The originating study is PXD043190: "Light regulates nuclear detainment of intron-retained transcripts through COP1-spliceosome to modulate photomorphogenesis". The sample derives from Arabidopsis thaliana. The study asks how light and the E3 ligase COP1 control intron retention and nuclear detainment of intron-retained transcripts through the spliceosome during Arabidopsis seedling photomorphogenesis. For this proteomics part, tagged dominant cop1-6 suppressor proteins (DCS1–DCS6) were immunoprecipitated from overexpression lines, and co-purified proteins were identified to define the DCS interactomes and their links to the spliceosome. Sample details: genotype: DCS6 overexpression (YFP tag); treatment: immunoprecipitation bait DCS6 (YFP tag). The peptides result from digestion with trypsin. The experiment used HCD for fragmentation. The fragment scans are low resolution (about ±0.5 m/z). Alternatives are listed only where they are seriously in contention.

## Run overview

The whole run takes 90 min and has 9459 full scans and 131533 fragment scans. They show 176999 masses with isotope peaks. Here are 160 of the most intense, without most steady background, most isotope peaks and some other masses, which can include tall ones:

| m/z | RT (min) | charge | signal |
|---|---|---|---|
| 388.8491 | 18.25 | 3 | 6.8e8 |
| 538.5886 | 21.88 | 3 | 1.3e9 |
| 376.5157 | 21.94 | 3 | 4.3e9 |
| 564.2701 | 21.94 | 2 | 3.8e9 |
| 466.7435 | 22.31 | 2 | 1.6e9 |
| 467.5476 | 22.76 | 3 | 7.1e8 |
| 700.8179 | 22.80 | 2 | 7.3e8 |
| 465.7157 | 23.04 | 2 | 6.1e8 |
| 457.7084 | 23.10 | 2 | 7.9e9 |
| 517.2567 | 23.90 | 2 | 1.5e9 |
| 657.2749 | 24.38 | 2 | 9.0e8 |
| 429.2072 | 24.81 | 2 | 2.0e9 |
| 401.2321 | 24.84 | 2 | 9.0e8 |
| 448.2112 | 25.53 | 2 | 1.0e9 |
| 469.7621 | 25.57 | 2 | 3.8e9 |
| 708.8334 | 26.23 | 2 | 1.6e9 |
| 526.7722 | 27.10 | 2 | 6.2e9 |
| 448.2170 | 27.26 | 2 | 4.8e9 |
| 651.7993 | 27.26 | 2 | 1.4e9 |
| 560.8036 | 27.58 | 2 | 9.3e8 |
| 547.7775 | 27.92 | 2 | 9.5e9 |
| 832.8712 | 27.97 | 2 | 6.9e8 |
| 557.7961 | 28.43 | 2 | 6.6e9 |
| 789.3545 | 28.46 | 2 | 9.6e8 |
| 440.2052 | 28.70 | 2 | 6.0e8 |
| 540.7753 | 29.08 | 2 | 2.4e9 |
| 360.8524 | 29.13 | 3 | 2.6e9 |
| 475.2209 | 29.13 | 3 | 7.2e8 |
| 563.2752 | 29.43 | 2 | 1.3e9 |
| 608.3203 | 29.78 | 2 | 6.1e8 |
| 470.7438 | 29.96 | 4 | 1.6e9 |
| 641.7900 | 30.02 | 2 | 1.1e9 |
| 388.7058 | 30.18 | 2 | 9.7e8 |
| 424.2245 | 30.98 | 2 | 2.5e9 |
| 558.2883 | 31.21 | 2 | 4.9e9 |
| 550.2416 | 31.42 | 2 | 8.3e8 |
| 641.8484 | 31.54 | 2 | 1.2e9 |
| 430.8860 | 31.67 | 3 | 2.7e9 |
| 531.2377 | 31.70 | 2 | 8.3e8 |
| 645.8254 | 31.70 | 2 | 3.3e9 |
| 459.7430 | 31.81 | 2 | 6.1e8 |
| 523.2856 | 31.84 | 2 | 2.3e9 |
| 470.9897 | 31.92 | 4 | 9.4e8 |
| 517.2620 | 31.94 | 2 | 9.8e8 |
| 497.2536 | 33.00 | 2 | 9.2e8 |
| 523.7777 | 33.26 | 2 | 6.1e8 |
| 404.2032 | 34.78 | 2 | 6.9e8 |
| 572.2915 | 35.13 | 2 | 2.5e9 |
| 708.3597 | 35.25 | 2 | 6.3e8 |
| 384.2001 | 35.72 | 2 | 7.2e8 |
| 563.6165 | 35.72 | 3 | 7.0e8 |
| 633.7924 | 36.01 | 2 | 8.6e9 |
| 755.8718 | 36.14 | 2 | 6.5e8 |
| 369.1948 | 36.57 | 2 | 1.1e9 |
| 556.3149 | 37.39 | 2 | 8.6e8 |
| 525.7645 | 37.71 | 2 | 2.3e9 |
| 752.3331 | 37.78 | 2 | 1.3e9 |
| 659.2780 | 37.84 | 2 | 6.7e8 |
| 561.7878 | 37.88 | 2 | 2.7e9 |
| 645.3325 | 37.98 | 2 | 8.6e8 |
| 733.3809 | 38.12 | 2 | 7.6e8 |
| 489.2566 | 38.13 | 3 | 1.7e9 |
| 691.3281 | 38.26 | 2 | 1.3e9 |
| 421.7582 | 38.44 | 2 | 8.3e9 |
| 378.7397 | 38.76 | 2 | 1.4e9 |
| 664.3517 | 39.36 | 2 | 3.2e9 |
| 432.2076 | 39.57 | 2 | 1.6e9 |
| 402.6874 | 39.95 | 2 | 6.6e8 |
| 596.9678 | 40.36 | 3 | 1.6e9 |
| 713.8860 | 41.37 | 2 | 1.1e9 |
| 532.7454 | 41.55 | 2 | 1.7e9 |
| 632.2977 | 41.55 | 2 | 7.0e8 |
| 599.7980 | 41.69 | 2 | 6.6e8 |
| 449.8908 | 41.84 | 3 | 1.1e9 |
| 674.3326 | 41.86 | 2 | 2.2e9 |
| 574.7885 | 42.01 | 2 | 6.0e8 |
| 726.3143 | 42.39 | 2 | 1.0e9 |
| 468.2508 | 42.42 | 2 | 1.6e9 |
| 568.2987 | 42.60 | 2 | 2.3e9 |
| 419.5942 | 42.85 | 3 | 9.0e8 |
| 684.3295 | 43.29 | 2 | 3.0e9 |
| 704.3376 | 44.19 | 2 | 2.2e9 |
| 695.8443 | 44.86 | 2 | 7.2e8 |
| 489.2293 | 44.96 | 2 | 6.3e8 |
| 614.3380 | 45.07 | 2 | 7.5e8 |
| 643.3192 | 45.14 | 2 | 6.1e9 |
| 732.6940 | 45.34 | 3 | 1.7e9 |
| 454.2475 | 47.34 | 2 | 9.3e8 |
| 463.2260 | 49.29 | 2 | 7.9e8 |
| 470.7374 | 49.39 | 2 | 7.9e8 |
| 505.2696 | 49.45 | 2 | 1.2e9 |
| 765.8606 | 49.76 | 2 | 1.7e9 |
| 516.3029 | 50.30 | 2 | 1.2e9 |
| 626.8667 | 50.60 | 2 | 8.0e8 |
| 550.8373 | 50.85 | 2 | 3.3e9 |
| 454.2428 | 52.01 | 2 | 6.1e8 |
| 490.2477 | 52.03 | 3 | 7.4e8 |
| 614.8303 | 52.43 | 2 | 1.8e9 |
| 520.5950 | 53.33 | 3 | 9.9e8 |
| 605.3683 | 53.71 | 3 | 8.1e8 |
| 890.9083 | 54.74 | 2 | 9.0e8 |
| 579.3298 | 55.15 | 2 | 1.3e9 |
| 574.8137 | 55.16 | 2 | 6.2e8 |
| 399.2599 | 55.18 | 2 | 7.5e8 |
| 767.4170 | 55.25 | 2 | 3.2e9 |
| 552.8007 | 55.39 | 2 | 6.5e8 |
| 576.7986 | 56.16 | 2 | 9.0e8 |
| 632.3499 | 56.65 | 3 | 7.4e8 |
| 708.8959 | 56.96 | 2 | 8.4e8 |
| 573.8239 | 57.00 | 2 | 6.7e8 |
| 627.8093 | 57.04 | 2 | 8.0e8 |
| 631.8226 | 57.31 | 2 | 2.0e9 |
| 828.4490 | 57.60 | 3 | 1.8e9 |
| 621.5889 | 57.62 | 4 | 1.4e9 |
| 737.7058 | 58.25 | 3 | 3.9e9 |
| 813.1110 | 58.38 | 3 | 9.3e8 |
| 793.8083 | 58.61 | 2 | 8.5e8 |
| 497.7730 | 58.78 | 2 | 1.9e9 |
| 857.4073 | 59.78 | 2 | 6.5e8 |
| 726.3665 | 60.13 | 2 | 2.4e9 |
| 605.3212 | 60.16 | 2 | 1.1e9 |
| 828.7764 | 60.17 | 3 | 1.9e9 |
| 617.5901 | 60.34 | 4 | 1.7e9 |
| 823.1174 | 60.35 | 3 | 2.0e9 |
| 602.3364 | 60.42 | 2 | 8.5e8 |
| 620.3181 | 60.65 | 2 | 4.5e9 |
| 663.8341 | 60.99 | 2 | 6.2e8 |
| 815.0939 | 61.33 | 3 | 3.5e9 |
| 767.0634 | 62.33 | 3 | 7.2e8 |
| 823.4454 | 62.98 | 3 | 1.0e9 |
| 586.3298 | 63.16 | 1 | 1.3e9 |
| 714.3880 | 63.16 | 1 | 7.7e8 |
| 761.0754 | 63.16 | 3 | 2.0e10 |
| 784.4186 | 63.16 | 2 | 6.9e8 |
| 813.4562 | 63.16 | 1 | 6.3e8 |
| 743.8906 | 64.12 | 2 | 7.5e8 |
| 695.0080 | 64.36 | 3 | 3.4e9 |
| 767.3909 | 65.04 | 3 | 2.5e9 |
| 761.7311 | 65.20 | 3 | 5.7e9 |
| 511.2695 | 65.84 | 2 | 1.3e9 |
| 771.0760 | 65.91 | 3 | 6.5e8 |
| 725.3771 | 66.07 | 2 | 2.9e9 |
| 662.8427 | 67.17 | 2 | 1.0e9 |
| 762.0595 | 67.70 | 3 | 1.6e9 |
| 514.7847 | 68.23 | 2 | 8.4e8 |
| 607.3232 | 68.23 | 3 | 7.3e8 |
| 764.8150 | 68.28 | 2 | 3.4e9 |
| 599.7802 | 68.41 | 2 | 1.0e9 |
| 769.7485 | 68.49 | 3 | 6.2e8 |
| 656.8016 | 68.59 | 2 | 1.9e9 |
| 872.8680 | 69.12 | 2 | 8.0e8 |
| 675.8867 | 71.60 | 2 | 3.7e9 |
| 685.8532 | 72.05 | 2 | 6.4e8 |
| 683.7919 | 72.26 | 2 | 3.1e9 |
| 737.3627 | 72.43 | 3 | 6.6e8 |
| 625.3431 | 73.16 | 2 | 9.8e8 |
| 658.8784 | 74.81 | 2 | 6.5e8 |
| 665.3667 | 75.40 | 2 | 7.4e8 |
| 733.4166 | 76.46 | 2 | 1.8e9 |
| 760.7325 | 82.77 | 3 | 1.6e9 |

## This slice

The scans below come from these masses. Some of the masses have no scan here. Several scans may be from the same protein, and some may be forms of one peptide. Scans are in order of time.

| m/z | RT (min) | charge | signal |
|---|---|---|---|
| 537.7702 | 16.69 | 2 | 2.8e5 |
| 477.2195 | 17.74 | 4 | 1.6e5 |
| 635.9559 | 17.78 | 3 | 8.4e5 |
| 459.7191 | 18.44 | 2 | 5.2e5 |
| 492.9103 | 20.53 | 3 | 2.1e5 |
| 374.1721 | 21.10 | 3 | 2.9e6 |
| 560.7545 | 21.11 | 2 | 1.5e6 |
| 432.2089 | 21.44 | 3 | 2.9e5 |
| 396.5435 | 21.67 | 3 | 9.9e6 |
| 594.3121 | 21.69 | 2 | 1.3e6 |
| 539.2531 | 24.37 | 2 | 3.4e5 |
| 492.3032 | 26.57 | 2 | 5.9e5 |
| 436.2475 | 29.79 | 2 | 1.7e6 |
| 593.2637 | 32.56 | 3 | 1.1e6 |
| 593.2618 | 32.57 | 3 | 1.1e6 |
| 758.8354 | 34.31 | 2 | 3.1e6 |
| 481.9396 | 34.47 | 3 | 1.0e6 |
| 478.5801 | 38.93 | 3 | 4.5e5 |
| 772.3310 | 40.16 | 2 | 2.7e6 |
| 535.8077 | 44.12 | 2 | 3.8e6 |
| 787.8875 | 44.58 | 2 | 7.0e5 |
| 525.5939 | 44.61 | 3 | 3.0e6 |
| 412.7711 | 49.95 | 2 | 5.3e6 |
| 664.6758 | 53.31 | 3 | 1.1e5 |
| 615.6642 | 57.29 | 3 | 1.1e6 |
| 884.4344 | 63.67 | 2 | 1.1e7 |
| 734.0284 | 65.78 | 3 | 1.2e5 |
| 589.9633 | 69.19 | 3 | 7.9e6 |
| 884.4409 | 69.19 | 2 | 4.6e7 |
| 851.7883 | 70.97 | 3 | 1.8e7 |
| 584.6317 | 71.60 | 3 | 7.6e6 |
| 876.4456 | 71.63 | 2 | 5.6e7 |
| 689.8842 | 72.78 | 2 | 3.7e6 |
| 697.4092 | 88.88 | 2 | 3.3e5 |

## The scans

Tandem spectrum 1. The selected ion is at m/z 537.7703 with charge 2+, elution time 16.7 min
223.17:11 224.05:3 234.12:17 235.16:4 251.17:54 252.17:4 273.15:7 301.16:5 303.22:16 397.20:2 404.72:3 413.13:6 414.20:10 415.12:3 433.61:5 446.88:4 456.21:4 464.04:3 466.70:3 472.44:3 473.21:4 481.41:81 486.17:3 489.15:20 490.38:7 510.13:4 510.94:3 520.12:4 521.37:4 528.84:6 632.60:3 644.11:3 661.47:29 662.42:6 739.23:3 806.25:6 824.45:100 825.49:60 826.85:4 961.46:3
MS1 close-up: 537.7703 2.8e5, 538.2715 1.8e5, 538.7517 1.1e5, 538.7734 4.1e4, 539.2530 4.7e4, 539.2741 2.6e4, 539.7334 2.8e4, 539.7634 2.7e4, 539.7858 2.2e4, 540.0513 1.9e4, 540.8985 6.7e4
Best candidate: IHYGDGEKR, 99%
Fragment assignments: 303.22 = y_2 +KR; 489.15 = y_4 +GE; 661.47 = y_6 +GD; 824.45 = y_7 +Y; 961.46 = y_8 +H; 481.41 = y_8++; 251.17 = b_2 +IH; 414.20 = b_3 +Y; 234.12 = b_2-NH3; 397.20 = b_3-NH3; 223.17 = a_2; 528.84 = p-H2O++; 415.12 = b_3 iso1; 662.42 = y_6 iso1; 825.49 = y_7 iso1

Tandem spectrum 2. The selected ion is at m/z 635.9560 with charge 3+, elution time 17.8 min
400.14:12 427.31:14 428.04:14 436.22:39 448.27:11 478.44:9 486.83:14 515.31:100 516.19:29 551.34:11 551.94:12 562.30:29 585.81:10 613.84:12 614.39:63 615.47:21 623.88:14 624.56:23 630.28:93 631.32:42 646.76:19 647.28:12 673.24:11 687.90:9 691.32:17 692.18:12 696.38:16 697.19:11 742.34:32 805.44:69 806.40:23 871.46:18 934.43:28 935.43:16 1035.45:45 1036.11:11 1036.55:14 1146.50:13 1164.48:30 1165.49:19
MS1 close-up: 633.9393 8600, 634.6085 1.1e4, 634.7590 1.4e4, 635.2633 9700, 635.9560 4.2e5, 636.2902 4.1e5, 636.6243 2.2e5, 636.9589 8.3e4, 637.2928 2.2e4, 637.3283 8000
Best candidate: RQDDVKETENENSGER, 99%
Fragment assignments: 448.27 = y_4; 562.30 = y_5 +N; 691.32 = y_6 +E; 805.44 = y_7 +N; 934.43 = y_8 +E; 1035.45 = y_9 +T; 1164.48 = y_10 +E; 646.76 = y_11++ +K; 696.38 = y_12++ +V; 400.14 = b_3 +RQD; 515.31 = b_4 +D; 614.39 = b_5 +V; 742.34 = b_6 +K; 871.46 = b_7 +E; 436.22 = b_7++; 486.83 = b_8++ +T; 551.34 = b_9++ +E; 1146.50 = y_10-H2O; 673.24 = b_11++ or y_6-H2O; 630.28 = p-H2O+++; 516.19 = b_4 iso1; 615.47 = b_5 iso1; 806.40 = y_7 iso1; 935.43 = y_8 iso1; 1165.49 = y_10 iso1

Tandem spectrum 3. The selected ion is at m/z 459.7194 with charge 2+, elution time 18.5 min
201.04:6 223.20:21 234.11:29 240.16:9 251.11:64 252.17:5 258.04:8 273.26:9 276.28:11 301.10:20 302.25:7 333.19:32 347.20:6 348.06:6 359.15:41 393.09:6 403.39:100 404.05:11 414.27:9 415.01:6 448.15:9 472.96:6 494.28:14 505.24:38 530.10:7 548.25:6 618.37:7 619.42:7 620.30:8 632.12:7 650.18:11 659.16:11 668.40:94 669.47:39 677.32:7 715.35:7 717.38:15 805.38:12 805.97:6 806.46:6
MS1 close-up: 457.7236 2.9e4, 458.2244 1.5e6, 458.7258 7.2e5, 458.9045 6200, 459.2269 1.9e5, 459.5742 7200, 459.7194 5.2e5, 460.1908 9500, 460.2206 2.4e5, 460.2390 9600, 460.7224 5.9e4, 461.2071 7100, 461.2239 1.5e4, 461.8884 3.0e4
Compared with scan 1, this peptide measures about 156.10 Da lighter. Shared peaks include scan 1's b_2 and b_3. Shifted by that mass, divided by the ion's charge: that scan's y_4 to 333.19 (y_3 here), y_6 to 505.24 (y_5 here), y_7 to 668.40 (y_6 here), y_8 to 805.38 (y_7 here), y_8++ to 403.39 (y_7++ here).
Best candidate: IHYGDGEK, 99%
Fragment assignments: 276.28 = y_2 +EK; 333.19 = y_3 +G; 448.15 = y_4 +D; 505.24 = y_5 +G; 668.40 = y_6 +Y; 805.38 = y_7 +H; 403.39 = y_7++; 251.11 = b_2 +IH; 414.27 = b_3 +Y; 234.11 = b_2-NH3; 223.20 = a_2; 669.47 = y_6 iso1

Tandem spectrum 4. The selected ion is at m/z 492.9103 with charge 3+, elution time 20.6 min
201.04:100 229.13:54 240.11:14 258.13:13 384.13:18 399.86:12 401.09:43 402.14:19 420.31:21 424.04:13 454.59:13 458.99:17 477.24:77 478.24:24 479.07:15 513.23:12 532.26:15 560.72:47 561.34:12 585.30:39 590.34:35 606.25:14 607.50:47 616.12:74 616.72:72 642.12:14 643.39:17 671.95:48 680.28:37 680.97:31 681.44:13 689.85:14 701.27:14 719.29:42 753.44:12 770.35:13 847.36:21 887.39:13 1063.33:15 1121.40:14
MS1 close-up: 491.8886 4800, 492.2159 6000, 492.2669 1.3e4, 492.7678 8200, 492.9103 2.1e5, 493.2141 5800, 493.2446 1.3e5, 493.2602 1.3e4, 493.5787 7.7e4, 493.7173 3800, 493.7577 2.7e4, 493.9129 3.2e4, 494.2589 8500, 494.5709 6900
Best candidate: VEQGTDKEIGSGEK, 99%
Fragment assignments: 420.31 = y_4; 477.24 = y_5 +G; 590.34 = y_6 +I; 719.29 = y_7 +E; 847.36 = y_8 +K; 424.04 = y_8++; 1063.33 = y_10 +TD; 532.26 = y_10++; 560.72 = y_11++ +G; 229.13 = b_2 +VE; 887.39 = b_8; 201.04 = a_2; 258.13 = y_2-H2O or b_5++; 478.24 = y_5 iso1

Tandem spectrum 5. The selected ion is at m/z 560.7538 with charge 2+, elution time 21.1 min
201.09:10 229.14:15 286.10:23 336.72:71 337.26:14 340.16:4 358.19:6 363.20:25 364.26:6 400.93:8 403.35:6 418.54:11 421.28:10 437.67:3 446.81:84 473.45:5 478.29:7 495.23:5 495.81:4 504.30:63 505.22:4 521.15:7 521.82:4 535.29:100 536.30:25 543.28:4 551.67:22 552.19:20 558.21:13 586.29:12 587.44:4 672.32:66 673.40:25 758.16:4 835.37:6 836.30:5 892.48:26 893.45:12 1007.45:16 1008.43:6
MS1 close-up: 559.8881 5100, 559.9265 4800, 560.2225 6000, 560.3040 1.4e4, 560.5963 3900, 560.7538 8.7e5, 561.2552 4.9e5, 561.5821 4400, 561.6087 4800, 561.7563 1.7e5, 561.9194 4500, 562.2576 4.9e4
Best candidate: LDGYHGDTSR, 99%
Fragment assignments: 363.20 = y_3 +TSR; 478.29 = y_4 +D; 535.29 = y_5 +G; 672.32 = y_6 +H; 336.72 = y_6++; 835.37 = y_7 +Y; 418.54 = y_7++; 892.48 = y_8 +G; 446.81 = y_8++; 1007.45 = y_9 +D; 504.30 = y_9++; 229.14 = b_2 +LD; 286.10 = b_3 +G; 586.29 = b_5 +YH; 437.67 = y_8-H2O++; 495.23 = y_9-H2O++; 201.09 = a_2; 421.28 = a_4; 551.67 = p-H2O++; 364.26 = y_3 iso1; 536.30 = y_5 iso1; 587.44 = b_5 iso1; 673.40 = y_6 iso1; 893.45 = y_8 iso1; 1008.43 = y_9 iso1

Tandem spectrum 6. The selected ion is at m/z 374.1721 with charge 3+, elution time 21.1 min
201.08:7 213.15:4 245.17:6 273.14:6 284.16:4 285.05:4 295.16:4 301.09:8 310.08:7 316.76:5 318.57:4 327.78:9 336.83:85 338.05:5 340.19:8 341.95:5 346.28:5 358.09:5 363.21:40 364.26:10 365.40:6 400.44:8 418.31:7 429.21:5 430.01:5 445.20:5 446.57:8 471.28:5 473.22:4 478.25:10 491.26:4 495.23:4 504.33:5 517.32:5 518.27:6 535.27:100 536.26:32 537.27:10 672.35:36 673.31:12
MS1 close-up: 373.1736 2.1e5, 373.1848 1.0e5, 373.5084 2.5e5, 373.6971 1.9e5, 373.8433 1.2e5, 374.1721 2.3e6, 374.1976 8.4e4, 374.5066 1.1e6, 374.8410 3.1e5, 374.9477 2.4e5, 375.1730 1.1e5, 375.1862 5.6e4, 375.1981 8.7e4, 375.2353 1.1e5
The same neutral mass as scan 5, in a different charge state and at about the same time. Shared peaks include that scan's y_3, y_4, y_5, y_6, y_6++, y_7++ and y_9++.
Best candidate: LDGYHGDTSR, 99%
Fragment assignments: 363.21 = y_3 +TSR; 478.25 = y_4 +D; 535.27 = y_5 +G; 672.35 = y_6 +H; 336.83 = y_6++; 418.31 = y_7++ +Y; 504.33 = y_9++ +DG; 327.78 = y_6-H2O++; 364.26 = y_3 iso1; 536.26 = y_5 iso1; 673.31 = y_6 iso1

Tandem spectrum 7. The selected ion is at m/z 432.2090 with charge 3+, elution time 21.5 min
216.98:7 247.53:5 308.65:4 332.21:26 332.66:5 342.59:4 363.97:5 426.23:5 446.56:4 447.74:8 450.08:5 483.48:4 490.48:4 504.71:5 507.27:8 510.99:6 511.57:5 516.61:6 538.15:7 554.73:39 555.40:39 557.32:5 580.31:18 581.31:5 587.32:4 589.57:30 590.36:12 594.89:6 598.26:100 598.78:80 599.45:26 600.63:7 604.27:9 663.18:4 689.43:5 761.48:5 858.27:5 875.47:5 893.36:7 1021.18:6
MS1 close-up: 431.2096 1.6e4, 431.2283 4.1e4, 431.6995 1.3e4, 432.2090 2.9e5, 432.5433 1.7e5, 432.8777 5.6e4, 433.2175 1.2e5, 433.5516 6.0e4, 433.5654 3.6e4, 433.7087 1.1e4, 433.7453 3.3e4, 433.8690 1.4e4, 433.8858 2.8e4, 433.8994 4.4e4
Best candidate: VSSENDRGFQR, 99%
Fragment assignments: 450.08 = y_3 +FQR; 507.27 = y_4 +G; 663.18 = y_5 +R; 332.21 = y_5++; 446.56 = y_7++ +ND; 554.73 = y_9++ +SE; 598.26 = y_10++ +S; 589.57 = y_10-H2O++ or y_10-NH3++; 426.23 = p-H2O+++

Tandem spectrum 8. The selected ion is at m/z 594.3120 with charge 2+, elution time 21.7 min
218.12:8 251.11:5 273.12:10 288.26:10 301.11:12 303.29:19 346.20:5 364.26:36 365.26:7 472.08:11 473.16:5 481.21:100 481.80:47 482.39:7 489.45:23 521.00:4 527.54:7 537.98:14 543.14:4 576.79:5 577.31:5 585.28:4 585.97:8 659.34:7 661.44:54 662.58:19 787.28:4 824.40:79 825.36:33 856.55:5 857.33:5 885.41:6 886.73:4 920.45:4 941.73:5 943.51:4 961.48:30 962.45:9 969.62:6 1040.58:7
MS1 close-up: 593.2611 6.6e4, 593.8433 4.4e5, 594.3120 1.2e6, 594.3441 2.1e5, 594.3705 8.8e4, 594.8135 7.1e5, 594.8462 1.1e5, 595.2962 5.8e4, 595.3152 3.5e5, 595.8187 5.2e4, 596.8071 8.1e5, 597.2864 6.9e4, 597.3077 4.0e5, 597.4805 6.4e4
Compared with scan 1, this peptide measures about 113.08 Da heavier. The peaks in common include scan 1's y_2, y_4, y_6, y_7, y_8 and y_8++. Moved by the same mass: scan 1's b_2 to 364.26 (b_3 here).
Best candidate: LIHYGDGEKR, 99%
Fragment assignments: 303.29 = y_2 +KR; 489.45 = y_4 +GE; 661.44 = y_6 +GD; 824.40 = y_7 +Y; 961.48 = y_8 +H; 481.21 = y_8++; 537.98 = y_9++ +I; 364.26 = b_3 +LIH; 885.41 = b_8; 943.51 = y_8-H2O; 346.20 = b_3-H2O; 585.28 = p-H2O++; 365.26 = b_3 iso1; 662.58 = y_6 iso1; 825.36 = y_7 iso1; 962.45 = y_8 iso1

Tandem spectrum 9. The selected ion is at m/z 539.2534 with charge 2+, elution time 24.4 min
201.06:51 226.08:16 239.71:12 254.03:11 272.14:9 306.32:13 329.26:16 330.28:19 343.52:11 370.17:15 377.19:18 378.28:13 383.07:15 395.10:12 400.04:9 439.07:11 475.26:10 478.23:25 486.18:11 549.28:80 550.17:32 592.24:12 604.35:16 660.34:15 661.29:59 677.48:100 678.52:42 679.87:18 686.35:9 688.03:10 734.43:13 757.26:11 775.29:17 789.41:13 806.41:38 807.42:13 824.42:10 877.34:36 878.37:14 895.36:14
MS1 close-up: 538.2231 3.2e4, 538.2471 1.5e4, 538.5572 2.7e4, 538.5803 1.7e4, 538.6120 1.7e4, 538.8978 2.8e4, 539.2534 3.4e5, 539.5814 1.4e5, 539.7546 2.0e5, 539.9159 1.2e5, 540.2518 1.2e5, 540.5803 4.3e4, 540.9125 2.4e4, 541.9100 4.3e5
Best candidate: EAAEQATAMR, 99%
Fragment assignments: 377.19 = y_3 +AMR; 478.23 = y_4 +T; 549.28 = y_5 +A; 677.48 = y_6 +Q; 806.41 = y_7 +E; 877.34 = y_8 +A; 201.06 = b_2 +EA; 272.14 = b_3 +A; 660.34 = y_6-NH3; 254.03 = b_3-H2O; 383.07 = b_4-H2O; 550.17 = y_5 iso1; 678.52 = y_6 iso1; 807.42 = y_7 iso1; 878.37 = y_8 iso1

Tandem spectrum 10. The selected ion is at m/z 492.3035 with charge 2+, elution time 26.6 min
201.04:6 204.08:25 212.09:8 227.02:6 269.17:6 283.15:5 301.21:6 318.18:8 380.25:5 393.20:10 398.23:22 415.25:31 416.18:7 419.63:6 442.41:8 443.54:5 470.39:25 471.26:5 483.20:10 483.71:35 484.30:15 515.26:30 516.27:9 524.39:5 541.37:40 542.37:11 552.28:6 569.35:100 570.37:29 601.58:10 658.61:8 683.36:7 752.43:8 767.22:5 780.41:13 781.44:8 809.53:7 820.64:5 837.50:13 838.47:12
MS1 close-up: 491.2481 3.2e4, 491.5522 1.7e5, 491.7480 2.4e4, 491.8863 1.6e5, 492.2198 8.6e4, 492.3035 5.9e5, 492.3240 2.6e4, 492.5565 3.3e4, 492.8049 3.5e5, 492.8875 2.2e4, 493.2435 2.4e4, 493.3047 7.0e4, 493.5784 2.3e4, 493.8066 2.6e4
Best candidate: RITVVPNGK, 99%
Fragment assignments: 204.08 = y_2 +GK; 318.18 = y_3 +N; 415.25 = y_4 +P; 470.39 = b_4; 569.35 = b_5 +V; 780.41 = b_7 +PN; 837.50 = b_8 +G; 301.21 = y_3-NH3; 398.23 = y_4-NH3; 552.28 = b_5-NH3; 541.37 = a_5; 483.71 = p-H2O++; 416.18 = y_4 iso1; 471.26 = b_4 iso1; 570.37 = b_5 iso1; 781.44 = b_7 iso1

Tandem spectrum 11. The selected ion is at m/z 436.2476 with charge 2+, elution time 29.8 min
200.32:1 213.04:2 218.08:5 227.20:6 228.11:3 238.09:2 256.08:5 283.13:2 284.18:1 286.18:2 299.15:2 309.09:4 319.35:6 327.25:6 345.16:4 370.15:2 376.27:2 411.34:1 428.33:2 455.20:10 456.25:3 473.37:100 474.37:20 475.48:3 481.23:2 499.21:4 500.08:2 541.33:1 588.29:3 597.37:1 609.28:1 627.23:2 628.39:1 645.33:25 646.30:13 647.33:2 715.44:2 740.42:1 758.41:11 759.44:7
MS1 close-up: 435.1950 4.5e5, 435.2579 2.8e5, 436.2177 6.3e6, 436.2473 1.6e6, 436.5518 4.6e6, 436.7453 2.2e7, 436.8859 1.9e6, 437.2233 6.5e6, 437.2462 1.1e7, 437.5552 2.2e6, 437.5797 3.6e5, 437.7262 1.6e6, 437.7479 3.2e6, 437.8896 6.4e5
Best candidate: LLGDPGTAK, 99%
Fragment assignments: 218.08 = y_2 +AK; 319.35 = y_3 +T; 376.27 = y_4 +G; 473.37 = y_5 +P; 588.29 = y_6 +D; 645.33 = y_7 +G; 758.41 = y_8 +L; 227.20 = b_2 +LL; 455.20 = y_5-H2O; 256.08 = a_3; 474.37 = y_5 iso1; 646.30 = y_7 iso1; 759.44 = y_8 iso1

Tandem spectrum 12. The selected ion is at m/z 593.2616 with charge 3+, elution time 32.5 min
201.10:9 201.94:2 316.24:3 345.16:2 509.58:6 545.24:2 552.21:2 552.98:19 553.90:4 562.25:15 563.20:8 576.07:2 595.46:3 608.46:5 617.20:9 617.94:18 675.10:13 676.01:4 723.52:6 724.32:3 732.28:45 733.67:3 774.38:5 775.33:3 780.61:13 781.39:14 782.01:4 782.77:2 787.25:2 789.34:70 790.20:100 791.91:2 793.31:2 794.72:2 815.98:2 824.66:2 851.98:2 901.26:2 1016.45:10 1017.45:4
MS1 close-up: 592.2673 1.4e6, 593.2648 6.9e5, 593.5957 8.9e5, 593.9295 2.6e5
Best candidate: SLDNDESSRPDWSNR, 99%
Fragment assignments: 562.25 = y_4; 774.38 = y_6 +PD; 552.98 = y_9++ +SSR; 617.20 = y_10++ +E; 675.10 = y_11++ +D; 732.28 = y_12++ +N; 789.34 = y_13++ +D; 201.10 = b_2 +SL; 316.24 = b_3 +D; 780.61 = y_13-H2O++ or y_13-NH3++; 563.20 = y_4 iso1; 775.33 = y_6 iso1

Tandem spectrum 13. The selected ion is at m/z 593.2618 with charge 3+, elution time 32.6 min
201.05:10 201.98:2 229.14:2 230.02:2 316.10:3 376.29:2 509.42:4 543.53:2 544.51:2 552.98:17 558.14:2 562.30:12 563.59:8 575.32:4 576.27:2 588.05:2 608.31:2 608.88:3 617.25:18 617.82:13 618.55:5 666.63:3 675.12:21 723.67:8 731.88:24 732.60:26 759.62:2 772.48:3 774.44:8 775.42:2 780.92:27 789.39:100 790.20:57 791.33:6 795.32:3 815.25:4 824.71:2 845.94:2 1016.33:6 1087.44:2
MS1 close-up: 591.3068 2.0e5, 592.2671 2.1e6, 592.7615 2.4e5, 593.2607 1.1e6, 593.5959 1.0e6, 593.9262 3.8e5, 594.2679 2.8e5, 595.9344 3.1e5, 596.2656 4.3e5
The same precursor as scan 12 and at about the same time. The peaks in common include scan 12's b_3, y_4, y_6, y_9++, y_10++, y_11++, y_12++ and y_13++.
Best candidate: SLDNDESSRPDWSNR, 99%
Fragment assignments: 562.30 = y_4; 774.44 = y_6 +PD; 509.42 = y_8++ +SR; 552.98 = y_9++ +S; 617.25 = y_10++ +E; 675.12 = y_11++ +D; 731.88 = y_12++ +N; 789.39 = y_13++ +D; 845.94 = y_14++ +L; 201.05 = b_2 +SL; 316.10 = b_3 +D; 775.42 = y_6 iso1

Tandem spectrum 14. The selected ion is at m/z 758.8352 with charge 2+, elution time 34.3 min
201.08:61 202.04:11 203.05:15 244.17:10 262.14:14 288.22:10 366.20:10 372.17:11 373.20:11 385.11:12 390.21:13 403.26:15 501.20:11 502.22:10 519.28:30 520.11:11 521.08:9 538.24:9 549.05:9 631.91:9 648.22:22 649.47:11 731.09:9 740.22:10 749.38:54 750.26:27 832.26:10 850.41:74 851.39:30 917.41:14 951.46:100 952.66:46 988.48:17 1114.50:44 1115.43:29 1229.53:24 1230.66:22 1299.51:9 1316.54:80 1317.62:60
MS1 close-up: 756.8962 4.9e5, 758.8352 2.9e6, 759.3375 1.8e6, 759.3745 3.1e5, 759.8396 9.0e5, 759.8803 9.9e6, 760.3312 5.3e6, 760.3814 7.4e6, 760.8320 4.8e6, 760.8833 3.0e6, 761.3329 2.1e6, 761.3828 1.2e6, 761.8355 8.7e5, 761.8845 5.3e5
Best candidate: SLSDYTTTEEQDK, 99%
Fragment assignments: 262.14 = y_2 +DK; 390.21 = y_3 +Q; 519.28 = y_4 +E; 648.22 = y_5 +E; 749.38 = y_6 +T; 850.41 = y_7 +T; 951.46 = y_8 +T; 1114.50 = y_9 +Y; 1229.53 = y_10 +D; 1316.54 = y_11 +S; 201.08 = b_2 +SL; 288.22 = b_3 +S; 403.26 = b_4 +D; 244.17 = y_2-H2O; 372.17 = y_3-H2O; 501.20 = y_4-H2O; 366.20 = y_6-H2O++; 1299.51 = y_11-NH3; 385.11 = b_4-H2O; 538.24 = a_5; 520.11 = y_4 iso1; 750.26 = y_6 iso1; 1115.43 = y_9 iso1; 1230.66 = y_10 iso1; 1317.62 = y_11 iso1

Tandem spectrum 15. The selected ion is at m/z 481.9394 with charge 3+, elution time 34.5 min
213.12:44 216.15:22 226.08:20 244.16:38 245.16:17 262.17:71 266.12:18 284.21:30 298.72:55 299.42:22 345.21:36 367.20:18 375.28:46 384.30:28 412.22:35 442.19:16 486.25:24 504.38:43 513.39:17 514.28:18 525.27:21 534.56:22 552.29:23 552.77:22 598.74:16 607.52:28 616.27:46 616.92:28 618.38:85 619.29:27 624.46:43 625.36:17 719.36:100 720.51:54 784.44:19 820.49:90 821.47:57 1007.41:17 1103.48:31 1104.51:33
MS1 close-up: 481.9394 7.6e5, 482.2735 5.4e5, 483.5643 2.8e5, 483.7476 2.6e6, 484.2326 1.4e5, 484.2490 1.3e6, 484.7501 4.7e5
Best candidate: LVKPSVTTNEIDK, 99%
Fragment assignments: 262.17 = y_2 +DK; 375.28 = y_3 +I; 504.38 = y_4 +E; 618.38 = y_5 +N; 719.36 = y_6 +T; 820.49 = y_7 +T; 1103.48 = y_10 +PSV; 552.29 = y_10++; 616.27 = y_11++ +K; 213.12 = b_2 +LV; 525.27 = b_5 +KPS; 624.46 = b_6 +V; 486.25 = y_4-H2O; 607.52 = y_11-H2O++ or b_6-NH3; 619.29 = y_5 iso1; 625.36 = b_6 iso1; 720.51 = y_6 iso1; 821.47 = y_7 iso1

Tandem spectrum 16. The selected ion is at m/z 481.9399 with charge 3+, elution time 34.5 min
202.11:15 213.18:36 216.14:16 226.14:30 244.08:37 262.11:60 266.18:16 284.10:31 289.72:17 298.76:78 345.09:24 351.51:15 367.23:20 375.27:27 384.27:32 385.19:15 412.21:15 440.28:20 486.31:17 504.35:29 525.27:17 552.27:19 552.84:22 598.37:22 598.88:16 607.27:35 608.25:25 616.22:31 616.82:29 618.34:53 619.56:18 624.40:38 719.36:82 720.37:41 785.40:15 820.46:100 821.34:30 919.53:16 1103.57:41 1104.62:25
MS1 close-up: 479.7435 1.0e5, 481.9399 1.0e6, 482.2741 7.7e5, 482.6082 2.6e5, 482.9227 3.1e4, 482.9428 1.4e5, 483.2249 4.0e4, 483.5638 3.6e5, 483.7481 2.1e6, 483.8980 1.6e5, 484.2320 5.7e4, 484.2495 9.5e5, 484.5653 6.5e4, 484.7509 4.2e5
Same precursor as scan 15 and at about the same time. Recurring here: scan 15's y_3, y_4, y_5, y_6, y_7, y_10, y_10++ and y_11++.
Best candidate: LVKPSVTTNEIDK, 99%
Fragment assignments: 262.11 = y_2 +DK; 375.27 = y_3 +I; 504.35 = y_4 +E; 618.34 = y_5 +N; 719.36 = y_6 +T; 820.46 = y_7 +T; 919.53 = y_8 +V; 1103.57 = y_10 +PS; 552.27 = y_10++; 616.22 = y_11++ +K; 213.18 = b_2 +LV; 525.27 = b_5 +KPS; 624.40 = b_6 +V; 486.31 = y_4-H2O; 720.37 = y_6 iso1; 821.34 = y_7 iso1; 1104.62 = y_10 iso1

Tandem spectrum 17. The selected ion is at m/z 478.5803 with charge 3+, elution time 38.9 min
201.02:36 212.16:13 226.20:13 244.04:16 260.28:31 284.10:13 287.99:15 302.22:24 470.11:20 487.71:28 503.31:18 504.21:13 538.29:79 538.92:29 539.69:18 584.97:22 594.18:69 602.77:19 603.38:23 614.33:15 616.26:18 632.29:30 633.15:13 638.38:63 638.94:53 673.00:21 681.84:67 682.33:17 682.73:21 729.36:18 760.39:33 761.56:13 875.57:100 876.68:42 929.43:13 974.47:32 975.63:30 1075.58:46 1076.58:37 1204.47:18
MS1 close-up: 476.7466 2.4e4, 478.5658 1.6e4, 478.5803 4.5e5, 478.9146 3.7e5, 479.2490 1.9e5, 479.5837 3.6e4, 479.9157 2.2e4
Best candidate: ASAETVDKEGWLK, 99%
Fragment assignments: 260.28 = y_2 +LK; 503.31 = y_4 +GW; 632.29 = y_5 +E; 760.39 = y_6 +K; 875.57 = y_7 +D; 974.47 = y_8 +V; 487.71 = y_8++; 1075.58 = y_9 +T; 538.29 = y_9++; 1204.47 = y_10 +E; 602.77 = y_10++; 638.38 = y_11++ +A; 681.84 = y_12++ +S; 614.33 = y_5-H2O; 673.00 = y_12-H2O++; 212.16 = b_3-H2O; 633.15 = y_5 iso1; 761.56 = y_6 iso1; 876.68 = y_7 iso1; 1076.58 = y_9 iso1

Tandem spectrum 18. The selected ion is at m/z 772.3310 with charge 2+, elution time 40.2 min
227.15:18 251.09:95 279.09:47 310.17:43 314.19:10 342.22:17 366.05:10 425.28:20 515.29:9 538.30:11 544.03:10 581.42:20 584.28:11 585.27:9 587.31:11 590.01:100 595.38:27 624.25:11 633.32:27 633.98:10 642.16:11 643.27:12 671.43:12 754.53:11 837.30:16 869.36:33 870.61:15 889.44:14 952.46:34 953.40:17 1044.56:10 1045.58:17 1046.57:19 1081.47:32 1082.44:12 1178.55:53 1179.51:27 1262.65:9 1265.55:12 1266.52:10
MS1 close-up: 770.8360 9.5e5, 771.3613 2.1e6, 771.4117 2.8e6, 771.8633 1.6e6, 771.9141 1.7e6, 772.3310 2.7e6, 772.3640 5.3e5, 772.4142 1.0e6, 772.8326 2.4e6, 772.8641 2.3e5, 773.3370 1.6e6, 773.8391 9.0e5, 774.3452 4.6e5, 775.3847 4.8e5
Best candidate: DYSPEDNQGLDYK, 99%
Fragment assignments: 310.17 = y_2 +YK; 425.28 = y_3 +D; 538.30 = y_4 +L; 595.38 = y_5 +G; 837.30 = y_7 +NQ; 952.46 = y_8 +D; 1081.47 = y_9 +E; 1178.55 = y_10 +P; 590.01 = y_10++; 1265.55 = y_11 +S; 633.32 = y_11++; 279.09 = b_2 +DY; 366.05 = b_3 +S; 624.25 = y_11-H2O++; 251.09 = a_2; 953.40 = y_8 iso1; 1082.44 = y_9 iso1; 1179.51 = y_10 iso1; 1266.52 = y_11 iso1

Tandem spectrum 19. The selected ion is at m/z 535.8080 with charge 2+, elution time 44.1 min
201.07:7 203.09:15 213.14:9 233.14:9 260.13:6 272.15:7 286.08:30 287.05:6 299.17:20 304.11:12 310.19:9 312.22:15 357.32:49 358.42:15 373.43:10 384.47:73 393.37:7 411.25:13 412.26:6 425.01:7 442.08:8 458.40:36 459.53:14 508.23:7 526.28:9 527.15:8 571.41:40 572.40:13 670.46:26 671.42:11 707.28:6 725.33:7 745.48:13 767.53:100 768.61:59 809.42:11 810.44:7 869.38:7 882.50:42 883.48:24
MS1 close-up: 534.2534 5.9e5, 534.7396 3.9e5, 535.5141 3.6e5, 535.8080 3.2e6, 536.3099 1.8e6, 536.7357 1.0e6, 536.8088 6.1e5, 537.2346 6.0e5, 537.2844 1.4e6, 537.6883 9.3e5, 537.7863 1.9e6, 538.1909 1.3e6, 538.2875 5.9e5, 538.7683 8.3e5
Best candidate: STDPVITPLK, 99%
Fragment assignments: 260.13 = y_2 +LK; 357.32 = y_3 +P; 458.40 = y_4 +T; 571.41 = y_5 +I; 670.46 = y_6 +V; 767.53 = y_7 +P; 384.47 = y_7++; 882.50 = y_8 +D; 442.08 = y_8++; 304.11 = b_3 +STD; 286.08 = b_3-H2O; 358.42 = y_3 iso1; 459.53 = y_4 iso1; 572.40 = y_5 iso1; 671.42 = y_6 iso1; 768.61 = y_7 iso1; 883.48 = y_8 iso1

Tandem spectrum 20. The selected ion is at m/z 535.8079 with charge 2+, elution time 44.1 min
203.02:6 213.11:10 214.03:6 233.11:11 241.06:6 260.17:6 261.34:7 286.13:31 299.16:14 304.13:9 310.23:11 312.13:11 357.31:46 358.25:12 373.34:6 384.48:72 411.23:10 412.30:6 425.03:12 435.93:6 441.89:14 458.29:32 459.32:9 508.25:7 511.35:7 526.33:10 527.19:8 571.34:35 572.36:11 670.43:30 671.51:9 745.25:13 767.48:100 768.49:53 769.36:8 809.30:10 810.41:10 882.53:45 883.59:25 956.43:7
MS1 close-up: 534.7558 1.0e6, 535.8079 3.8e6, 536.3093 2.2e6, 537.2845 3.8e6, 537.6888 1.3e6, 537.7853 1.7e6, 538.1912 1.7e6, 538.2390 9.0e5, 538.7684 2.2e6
The same precursor as scan 19 and at about the same time. The peaks in common include that scan's y_3, y_4, y_5, y_6, y_7, y_7++, y_8 and y_8++.
Best candidate: STDPVITPLK, 99%
Fragment assignments: 260.17 = y_2 +LK; 357.31 = y_3 +P; 458.29 = y_4 +T; 571.34 = y_5 +I; 670.43 = y_6 +V; 767.48 = y_7 +P; 384.48 = y_7++; 882.53 = y_8 +D; 441.89 = y_8++; 304.13 = b_3 +STD; 286.13 = b_3-H2O or y_5++; 358.25 = y_3 iso1; 459.32 = y_4 iso1; 572.36 = y_5 iso1; 671.51 = y_6 iso1; 768.49 = y_7 iso1; 883.59 = y_8 iso1

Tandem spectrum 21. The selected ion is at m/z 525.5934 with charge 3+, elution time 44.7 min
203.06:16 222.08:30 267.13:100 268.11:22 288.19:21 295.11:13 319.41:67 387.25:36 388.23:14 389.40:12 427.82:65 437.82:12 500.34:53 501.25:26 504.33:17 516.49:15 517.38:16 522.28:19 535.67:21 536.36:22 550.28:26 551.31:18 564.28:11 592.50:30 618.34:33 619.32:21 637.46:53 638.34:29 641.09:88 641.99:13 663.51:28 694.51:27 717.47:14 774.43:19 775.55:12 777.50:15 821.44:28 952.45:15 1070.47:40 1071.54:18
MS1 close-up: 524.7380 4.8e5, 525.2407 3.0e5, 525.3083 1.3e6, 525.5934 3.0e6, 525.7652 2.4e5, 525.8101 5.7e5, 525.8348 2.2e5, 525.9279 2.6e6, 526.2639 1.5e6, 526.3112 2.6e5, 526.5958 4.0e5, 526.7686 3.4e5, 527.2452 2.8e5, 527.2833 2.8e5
Best candidate: MYPITDHVGGPPYK, 99%
Fragment assignments: 504.33 = y_4; 618.34 = y_6 +GG; 717.47 = y_7 +V; 1070.47 = y_10 +TDH; 535.67 = y_10++; 592.50 = y_11++ +I; 641.09 = y_12++ +P; 295.11 = b_2 +MY; 952.45 = y_9-NH3; 267.13 = a_2; 427.82 = y_8++ or y_12+++

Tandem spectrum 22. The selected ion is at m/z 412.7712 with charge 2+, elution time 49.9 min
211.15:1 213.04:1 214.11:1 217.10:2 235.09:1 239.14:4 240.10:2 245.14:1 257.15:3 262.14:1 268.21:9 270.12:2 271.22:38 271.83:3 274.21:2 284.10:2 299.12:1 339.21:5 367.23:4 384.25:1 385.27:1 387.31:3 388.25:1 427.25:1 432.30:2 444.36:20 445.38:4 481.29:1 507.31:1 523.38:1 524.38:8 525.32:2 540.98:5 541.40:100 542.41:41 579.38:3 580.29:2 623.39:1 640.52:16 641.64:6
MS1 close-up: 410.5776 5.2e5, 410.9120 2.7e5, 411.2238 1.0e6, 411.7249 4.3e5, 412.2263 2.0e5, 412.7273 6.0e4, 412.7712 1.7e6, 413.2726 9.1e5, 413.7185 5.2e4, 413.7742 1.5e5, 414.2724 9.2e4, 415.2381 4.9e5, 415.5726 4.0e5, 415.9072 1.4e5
Best candidate: ALVPGLVR, 99%
Fragment assignments: 387.31 = y_3 +LVR; 444.36 = y_4 +G; 541.40 = y_5 +P; 271.22 = y_5++; 640.52 = y_6 +V; 284.10 = b_3 +ALV; 257.15 = y_2-NH3; 524.38 = y_5-NH3; 388.25 = y_3 iso1; 445.38 = y_4 iso1; 525.32 = y_5-NH3 iso1; 542.41 = y_5 iso1; 641.64 = y_6 iso1

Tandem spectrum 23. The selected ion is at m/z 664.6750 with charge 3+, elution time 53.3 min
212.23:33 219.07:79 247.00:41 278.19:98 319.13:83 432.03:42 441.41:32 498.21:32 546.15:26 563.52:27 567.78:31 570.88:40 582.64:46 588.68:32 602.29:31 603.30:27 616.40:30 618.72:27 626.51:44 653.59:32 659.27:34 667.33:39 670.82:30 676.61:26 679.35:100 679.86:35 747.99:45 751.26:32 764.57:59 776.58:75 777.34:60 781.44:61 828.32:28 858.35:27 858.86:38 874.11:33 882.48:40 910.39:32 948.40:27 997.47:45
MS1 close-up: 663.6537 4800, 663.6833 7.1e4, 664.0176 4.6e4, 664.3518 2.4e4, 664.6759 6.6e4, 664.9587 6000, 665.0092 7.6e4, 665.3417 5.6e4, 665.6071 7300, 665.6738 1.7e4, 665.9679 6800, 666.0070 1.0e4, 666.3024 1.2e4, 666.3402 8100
Best candidate: FVGHGVGPVFHSEPLIYH, 55%
Fragment assignments: 319.13 = y_2 +YH; 432.03 = y_3 +I; 858.35 = y_7; 747.99 = y_13++; 776.58 = y_14++ +G; 247.00 = b_2 +FV; 498.21 = b_5 +GHG; 751.26 = b_8 +VGP; 997.47 = b_10 +VF; 567.78 = b_11++ +H; 828.32 = b_16-H2O++; 219.07 = a_2

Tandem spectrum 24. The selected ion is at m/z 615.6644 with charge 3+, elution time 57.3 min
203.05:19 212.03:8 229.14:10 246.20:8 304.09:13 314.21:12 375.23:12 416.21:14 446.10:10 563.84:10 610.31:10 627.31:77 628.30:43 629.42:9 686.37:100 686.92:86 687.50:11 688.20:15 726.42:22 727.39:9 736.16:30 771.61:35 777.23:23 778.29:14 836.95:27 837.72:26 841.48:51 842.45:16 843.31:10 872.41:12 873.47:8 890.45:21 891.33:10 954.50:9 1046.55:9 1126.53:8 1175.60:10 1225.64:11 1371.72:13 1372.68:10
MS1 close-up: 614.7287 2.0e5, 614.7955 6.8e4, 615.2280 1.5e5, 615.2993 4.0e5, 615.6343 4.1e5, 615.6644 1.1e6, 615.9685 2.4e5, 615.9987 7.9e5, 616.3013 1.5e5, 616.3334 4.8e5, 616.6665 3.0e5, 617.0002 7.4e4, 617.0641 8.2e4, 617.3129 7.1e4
Best candidate: TAMAVPVELTDRDSLVK, 99%
Fragment assignments: 246.20 = y_2 +VK; 446.10 = y_4 +SL; 1046.55 = y_9; 1175.60 = y_10 +E; 1371.72 = y_12 +PV; 686.37 = y_12++; 736.16 = y_13++ +V; 771.61 = y_14++ +A; 836.95 = y_15++ +M; 872.41 = y_16++ +A; 304.09 = b_3 +TAM; 375.23 = b_4 +A; 229.14 = y_2-NH3; 1372.68 = y_12 iso1

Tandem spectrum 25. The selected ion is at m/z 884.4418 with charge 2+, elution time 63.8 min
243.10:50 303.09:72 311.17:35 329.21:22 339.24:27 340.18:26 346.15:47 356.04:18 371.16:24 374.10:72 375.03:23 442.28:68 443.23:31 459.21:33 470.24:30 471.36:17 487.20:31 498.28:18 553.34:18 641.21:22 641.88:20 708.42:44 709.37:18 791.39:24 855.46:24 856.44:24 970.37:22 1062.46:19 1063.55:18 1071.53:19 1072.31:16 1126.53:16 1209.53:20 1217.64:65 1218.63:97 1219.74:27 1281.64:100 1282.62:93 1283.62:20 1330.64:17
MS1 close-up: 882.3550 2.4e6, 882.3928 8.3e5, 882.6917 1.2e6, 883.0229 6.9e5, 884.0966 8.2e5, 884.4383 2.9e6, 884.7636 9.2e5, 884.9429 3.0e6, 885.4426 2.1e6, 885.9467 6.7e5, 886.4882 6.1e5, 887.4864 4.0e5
Best candidate: MGNALPLTDM(ox)PLGTAIH, 99%
Fragment assignments: 340.18 = y_3 +AIH; 498.28 = y_5 +GT; 708.42 = y_7 +PL; 855.46 = y_8 +M(ox); 970.37 = y_9 +D; 1071.53 = y_10 +T; 1281.64 = y_12 +PL; 641.21 = y_12++; 303.09 = b_3 +MGN; 374.10 = b_4 +A; 487.20 = b_5 +L; 356.04 = b_4-H2O; 470.24 = b_5-NH3; 346.15 = a_4; 459.21 = a_5; 375.03 = b_4 iso1; 709.37 = y_7 iso1; 1282.62 = y_12 iso1

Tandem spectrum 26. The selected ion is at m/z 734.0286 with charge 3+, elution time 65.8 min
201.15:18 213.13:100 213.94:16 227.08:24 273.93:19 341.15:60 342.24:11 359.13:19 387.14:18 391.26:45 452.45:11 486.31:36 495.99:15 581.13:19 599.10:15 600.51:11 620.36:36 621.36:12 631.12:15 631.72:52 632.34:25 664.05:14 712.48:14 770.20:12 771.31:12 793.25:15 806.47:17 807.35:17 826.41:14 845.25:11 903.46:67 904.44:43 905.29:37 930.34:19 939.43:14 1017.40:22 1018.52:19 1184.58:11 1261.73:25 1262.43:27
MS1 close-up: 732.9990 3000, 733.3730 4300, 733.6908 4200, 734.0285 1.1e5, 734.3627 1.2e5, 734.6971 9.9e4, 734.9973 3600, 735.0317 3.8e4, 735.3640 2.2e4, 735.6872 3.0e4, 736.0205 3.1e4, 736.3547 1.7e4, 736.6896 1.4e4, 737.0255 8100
Best candidate: LVISGEPENPM(ox)NPWGATPFK, 90%
Fragment assignments: 391.26 = y_3 +PFK; 620.36 = y_6 +GAT; 806.47 = y_7 +W; 903.46 = y_8 +P; 1017.40 = y_9 +N; 1261.73 = y_11 +PM(ox); 631.72 = y_11++; 213.13 = b_2 +LV; 939.43 = b_9; 621.36 = y_6 iso1; 904.44 = y_8 iso1

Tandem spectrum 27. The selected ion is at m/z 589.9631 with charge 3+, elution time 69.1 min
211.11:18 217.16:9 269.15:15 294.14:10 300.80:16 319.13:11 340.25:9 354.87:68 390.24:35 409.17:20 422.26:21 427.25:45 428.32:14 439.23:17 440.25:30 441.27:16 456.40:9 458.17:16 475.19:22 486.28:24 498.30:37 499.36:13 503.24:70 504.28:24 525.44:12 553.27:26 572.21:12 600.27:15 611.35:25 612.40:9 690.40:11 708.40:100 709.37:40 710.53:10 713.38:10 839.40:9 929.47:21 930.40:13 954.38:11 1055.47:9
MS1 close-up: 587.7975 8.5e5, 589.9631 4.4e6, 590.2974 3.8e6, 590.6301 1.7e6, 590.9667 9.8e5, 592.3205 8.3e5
The same neutral mass as scan 25, at another charge, but 5 min later. A modification may sit on another residue here, which would move the fragments between the two sites. Shared peaks include that scan's y_3, y_5 and y_7.
Best candidate: M(ox)GNALPLTDMPLGTAIH, 99%
Fragment assignments: 269.15 = y_2 +IH; 340.25 = y_3 +A; 441.27 = y_4 +T; 498.30 = y_5 +G; 611.35 = y_6 +L; 708.40 = y_7 +P; 354.87 = y_7++; 839.40 = y_8 +M; 954.38 = y_9 +D; 1055.47 = y_10 +T; 319.13 = b_3 +M(ox)GN; 390.24 = b_4 +A; 503.24 = b_5 +L; 600.27 = b_6 +P; 300.80 = b_6++; 713.38 = b_7 +L; 929.47 = b_9 +TD; 486.28 = b_5-NH3; 456.40 = b_9-H2O++; 499.36 = y_5 iso1; 504.28 = b_5 iso1; 612.40 = y_6 iso1; 709.37 = y_7 iso1; 930.40 = b_9 iso1

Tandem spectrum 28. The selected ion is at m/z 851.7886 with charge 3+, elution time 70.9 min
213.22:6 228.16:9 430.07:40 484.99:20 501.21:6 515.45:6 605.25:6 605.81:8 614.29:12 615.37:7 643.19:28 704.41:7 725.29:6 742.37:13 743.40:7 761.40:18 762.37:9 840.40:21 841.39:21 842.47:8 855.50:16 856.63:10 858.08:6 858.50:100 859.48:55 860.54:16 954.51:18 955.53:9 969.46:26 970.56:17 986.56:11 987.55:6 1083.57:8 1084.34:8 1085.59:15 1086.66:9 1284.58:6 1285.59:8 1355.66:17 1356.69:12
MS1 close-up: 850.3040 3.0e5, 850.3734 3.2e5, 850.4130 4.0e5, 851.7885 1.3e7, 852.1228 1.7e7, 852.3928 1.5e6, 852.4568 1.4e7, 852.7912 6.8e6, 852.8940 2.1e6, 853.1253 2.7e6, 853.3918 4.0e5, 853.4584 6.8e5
Best candidate: QLSSVIPDDESLAIISDRHQSIK with an M+2 precursor, 50% / ILQEMKHVVGMTGDGVNDAPALKK with an M+2 precursor, 5%
Fragment assignments, assuming the first: 1083.57 = y_9; 515.45 = b_5; 725.29 = b_7 +IP; 840.40 = b_8 +D; 1284.58 = b_12; 643.19 = b_12++; 1355.66 = b_13 +A; 1356.69 = b_13 iso1

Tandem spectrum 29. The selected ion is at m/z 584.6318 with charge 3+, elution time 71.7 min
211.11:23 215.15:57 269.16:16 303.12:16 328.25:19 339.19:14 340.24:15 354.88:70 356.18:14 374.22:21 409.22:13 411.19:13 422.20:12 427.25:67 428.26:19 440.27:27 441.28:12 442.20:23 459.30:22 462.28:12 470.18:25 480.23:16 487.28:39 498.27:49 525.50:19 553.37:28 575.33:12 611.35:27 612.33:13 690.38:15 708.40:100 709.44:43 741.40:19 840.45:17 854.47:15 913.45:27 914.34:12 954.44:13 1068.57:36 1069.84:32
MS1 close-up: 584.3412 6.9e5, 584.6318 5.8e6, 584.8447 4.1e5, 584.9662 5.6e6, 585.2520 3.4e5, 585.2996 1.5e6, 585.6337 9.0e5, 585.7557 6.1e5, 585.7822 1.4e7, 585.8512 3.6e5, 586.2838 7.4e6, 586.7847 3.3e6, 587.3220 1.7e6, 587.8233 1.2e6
Relative to scan 27, this peptide measures about 15.99 Da lighter. Recurring here: scan 27's y_2, y_3, y_4, y_5, y_6, y_7, y_7++ and y_9. Moved by the same mass: scan 27's b_3 to 303.12, b_4 to 374.22, b_5 to 487.28, b_9 to 913.45.
Best candidate: MGNALPLTDMPLGTAIH, 99%
Fragment assignments: 269.16 = y_2 +IH; 340.24 = y_3 +A; 441.28 = y_4 +T; 498.27 = y_5 +G; 611.35 = y_6 +L; 708.40 = y_7 +P; 354.88 = y_7++; 954.44 = y_9 +DM; 303.12 = b_3 +MGN; 374.22 = b_4 +A; 487.28 = b_5 +L; 913.45 = b_9; 480.23 = y_5-H2O; 411.19 = y_8-H2O++; 356.18 = b_4-H2O; 470.18 = b_5-NH3; 612.33 = y_6 iso1; 709.44 = y_7 iso1; 914.34 = b_9 iso1

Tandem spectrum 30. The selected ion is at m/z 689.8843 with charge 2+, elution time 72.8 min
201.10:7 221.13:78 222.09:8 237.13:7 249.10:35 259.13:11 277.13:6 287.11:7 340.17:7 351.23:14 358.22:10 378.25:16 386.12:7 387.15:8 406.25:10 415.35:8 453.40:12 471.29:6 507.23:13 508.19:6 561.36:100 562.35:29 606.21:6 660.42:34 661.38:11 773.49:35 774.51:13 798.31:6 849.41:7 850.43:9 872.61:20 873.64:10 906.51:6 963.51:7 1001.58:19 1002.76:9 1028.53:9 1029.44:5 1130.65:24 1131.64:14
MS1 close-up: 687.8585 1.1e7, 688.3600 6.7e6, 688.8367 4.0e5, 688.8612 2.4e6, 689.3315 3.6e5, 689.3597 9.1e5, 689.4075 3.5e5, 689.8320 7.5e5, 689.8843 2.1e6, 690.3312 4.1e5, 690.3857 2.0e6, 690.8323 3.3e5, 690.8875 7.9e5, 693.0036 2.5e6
Best candidate: TFEEVLVPIGFK, 99%
Fragment assignments: 351.23 = y_3 +GFK; 561.36 = y_5 +PI; 660.42 = y_6 +V; 773.49 = y_7 +L; 387.15 = y_7++; 872.61 = y_8 +V; 1001.58 = y_9 +E; 1130.65 = y_10 +E; 249.10 = b_2 +TF; 378.25 = b_3 +E; 507.23 = b_4 +E; 606.21 = b_5 +V; 1028.53 = b_9; 277.13 = y_2-NH3; 221.13 = a_2; 562.35 = y_5 iso1; 661.38 = y_6 iso1; 774.51 = y_7 iso1; 873.64 = y_8 iso1; 1002.76 = y_9 iso1; 1029.44 = b_9 iso1; 1131.64 = y_10 iso1

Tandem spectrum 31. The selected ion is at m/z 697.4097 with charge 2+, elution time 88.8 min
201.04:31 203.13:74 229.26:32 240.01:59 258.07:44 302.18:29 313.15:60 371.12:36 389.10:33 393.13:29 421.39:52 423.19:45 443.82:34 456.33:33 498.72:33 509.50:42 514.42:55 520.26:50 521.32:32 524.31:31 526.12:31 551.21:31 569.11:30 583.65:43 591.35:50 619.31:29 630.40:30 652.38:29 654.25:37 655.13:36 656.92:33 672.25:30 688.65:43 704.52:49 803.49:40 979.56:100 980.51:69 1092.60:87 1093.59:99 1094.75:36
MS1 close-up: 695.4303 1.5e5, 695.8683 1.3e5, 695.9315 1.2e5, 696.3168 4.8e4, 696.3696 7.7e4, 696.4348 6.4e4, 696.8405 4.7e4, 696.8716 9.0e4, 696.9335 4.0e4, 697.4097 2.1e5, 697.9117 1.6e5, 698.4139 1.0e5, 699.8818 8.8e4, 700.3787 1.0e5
Best candidate: VTGMPVSPPLIVAL, 99%
Fragment assignments: 203.13 = y_2 +AL; 302.18 = y_3 +V; 201.04 = b_2 +VT; 258.07 = b_3 +G; 389.10 = b_4 +M; 672.25 = b_7 +PVS; 979.56 = b_10 +PPL; 1092.60 = b_11 +I; 371.12 = b_4-H2O; 688.65 = p-H2O++; 980.51 = b_10 iso1

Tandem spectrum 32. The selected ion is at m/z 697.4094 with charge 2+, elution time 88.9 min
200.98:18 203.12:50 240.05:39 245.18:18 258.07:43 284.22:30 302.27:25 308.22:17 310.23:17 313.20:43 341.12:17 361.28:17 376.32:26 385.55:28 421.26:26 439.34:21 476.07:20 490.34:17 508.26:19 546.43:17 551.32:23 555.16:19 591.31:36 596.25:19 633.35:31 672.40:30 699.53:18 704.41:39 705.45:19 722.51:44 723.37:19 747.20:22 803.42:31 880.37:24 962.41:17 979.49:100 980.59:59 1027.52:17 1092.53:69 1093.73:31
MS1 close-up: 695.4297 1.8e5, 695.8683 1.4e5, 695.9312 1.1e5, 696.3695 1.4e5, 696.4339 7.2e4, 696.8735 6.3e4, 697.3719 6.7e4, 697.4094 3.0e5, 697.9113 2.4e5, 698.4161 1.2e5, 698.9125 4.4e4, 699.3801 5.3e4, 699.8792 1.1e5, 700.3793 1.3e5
Same precursor as scan 31 and at about the same time. Shared peaks include that scan's b_2, b_3, b_7, b_10, b_11, y_2 and y_3.
Best candidate: VTGMPVSPPLIVAL, 85%
Fragment assignments: 203.12 = y_2 +AL; 302.27 = y_3 +V; 722.51 = y_7; 200.98 = b_2 +VT; 258.07 = b_3 +G; 672.40 = b_7; 979.49 = b_10 +PPL; 1092.53 = b_11 +I; 284.22 = y_3-H2O; 240.05 = b_3-H2O; 361.28 = a_4; 723.37 = y_7 iso1; 980.59 = b_10 iso1

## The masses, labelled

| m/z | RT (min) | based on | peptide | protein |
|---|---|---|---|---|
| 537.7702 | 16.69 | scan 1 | IHYGDGEKR | rpl2-A |
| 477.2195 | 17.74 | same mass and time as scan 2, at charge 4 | RQDDVKETENENSGER | ARID3 |
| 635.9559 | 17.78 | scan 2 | RQDDVKETENENSGER | ARID3 |
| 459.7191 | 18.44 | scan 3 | IHYGDGEK | rpl2-A |
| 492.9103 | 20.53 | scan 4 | VEQGTDKEIGSGEK | ARID3 |
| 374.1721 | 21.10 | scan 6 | LDGYHGDTSR | MAP1B |
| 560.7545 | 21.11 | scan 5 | LDGYHGDTSR | MAP1B |
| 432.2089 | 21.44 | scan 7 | VSSENDRGFQR | NMT1 |
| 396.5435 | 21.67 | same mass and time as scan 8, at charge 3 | LIHYGDGEKR | rpl2-A |
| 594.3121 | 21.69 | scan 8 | LIHYGDGEKR | rpl2-A |
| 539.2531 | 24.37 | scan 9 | EAAEQATAMR | CLMP1 |
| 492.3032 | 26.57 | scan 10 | RITVVPNGK | At1g50920 |
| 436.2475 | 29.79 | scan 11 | LLGDPGTAK | MCM2 |
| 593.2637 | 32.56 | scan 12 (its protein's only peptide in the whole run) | SLDNDESSRPDWSNR | Transcriptional regulator family protein (F4HZY1) (rests on one peptide) |
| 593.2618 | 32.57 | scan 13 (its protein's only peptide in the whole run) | SLDNDESSRPDWSNR | Transcriptional regulator family protein (F4HZY1) (rests on one peptide) |
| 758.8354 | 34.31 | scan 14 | SLSDYTTTEEQDK | hypothetical protein (A0A178W0N5) |
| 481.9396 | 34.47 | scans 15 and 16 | LVKPSVTTNEIDK | MAP1B |
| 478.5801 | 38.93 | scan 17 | ASAETVDKEGWLK | ATP:AMP phosphotransferase (A0A7G2FIH1) |
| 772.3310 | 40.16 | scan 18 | DYSPEDNQGLDYK | At5g50100 |
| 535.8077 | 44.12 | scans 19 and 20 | STDPVITPLK | At5g50100 |
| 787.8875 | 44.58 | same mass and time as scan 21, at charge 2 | MYPITDHVGGPPYK | HOL1 |
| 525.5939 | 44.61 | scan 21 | MYPITDHVGGPPYK | HOL1 |
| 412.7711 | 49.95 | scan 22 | ALVPGLVR | ARID3 |
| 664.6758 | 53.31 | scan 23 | FVGHGVGPVFHSEPLIYH (uncertain) | MAP1B, if the peptide is right |
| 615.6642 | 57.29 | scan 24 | TAMAVPVELTDRDSLVK | CCT4 |
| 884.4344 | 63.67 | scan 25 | MGNALPLTDM(ox)PLGTAIH | rpl2-A |
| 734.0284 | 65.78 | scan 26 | LVISGEPENPM(ox)NPWGATPFK | ARID3 |
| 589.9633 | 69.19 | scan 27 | M(ox)GNALPLTDMPLGTAIH | rpl2-A |
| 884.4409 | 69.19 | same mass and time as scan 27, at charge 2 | M(ox)GNALPLTDMPLGTAIH | rpl2-A |
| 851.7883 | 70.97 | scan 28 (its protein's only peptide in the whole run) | QLSSVIPDDESLAIISDRHQSIK with an M+2 precursor (uncertain) | Mutator-like transposase (Q9FH43), if the peptide is right (rests on one peptide) |
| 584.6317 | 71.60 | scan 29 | MGNALPLTDMPLGTAIH | rpl2-A |
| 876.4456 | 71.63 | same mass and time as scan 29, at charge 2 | MGNALPLTDMPLGTAIH | rpl2-A |
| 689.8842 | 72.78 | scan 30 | TFEEVLVPIGFK | HOL1 |
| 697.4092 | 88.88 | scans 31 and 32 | VTGMPVSPPLIVAL | ATP:AMP phosphotransferase (A0A7G2FIH1) |

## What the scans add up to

- Scans 1, 3, 8, 25, 27 and 29: 4 peptides of Large ribosomal subunit protein uL2cz/uL2cy (rpl2-A, P56791). These scans cover residues 91-100 and 124-140 of its 274 residues.
- Scans 2, 4, 22 and 26: 4 peptides of AT-rich interactive domain-containing protein 3 (ARID3, Q940Y3). These scans cover residues 22-51, 713-720 and 733-752 of its 786 residues.
- Scans 5, 6, 15 and 16: 2 peptides of Methionine aminopeptidase 1B, chloroplastic (MAP1B, Q9FV52). These scans cover residues 152-164 and 221-230 of its 369 residues. Scan 23 may belong here too.
- Scans 17, 31 and 32: 2 peptides of ATP:AMP phosphotransferase (AT9943_LOCUS22941, A0A7G2FIH1). These scans cover residues 1734-1747 and 1861-1873 of its 2539 residues.
- Scans 18, 19 and 20: 2 peptides of Uncharacterized protein At5g50100, chloroplastic (At5g50100, Q8W485). These scans cover residues 54-63 and 112-124 of its 214 residues.
- Scans 21 and 30: 2 peptides of Thiocyanate methyltransferase 1 (HOL1, Q0WP12). These scans cover residues 171-184 and 189-200 of its 227 residues.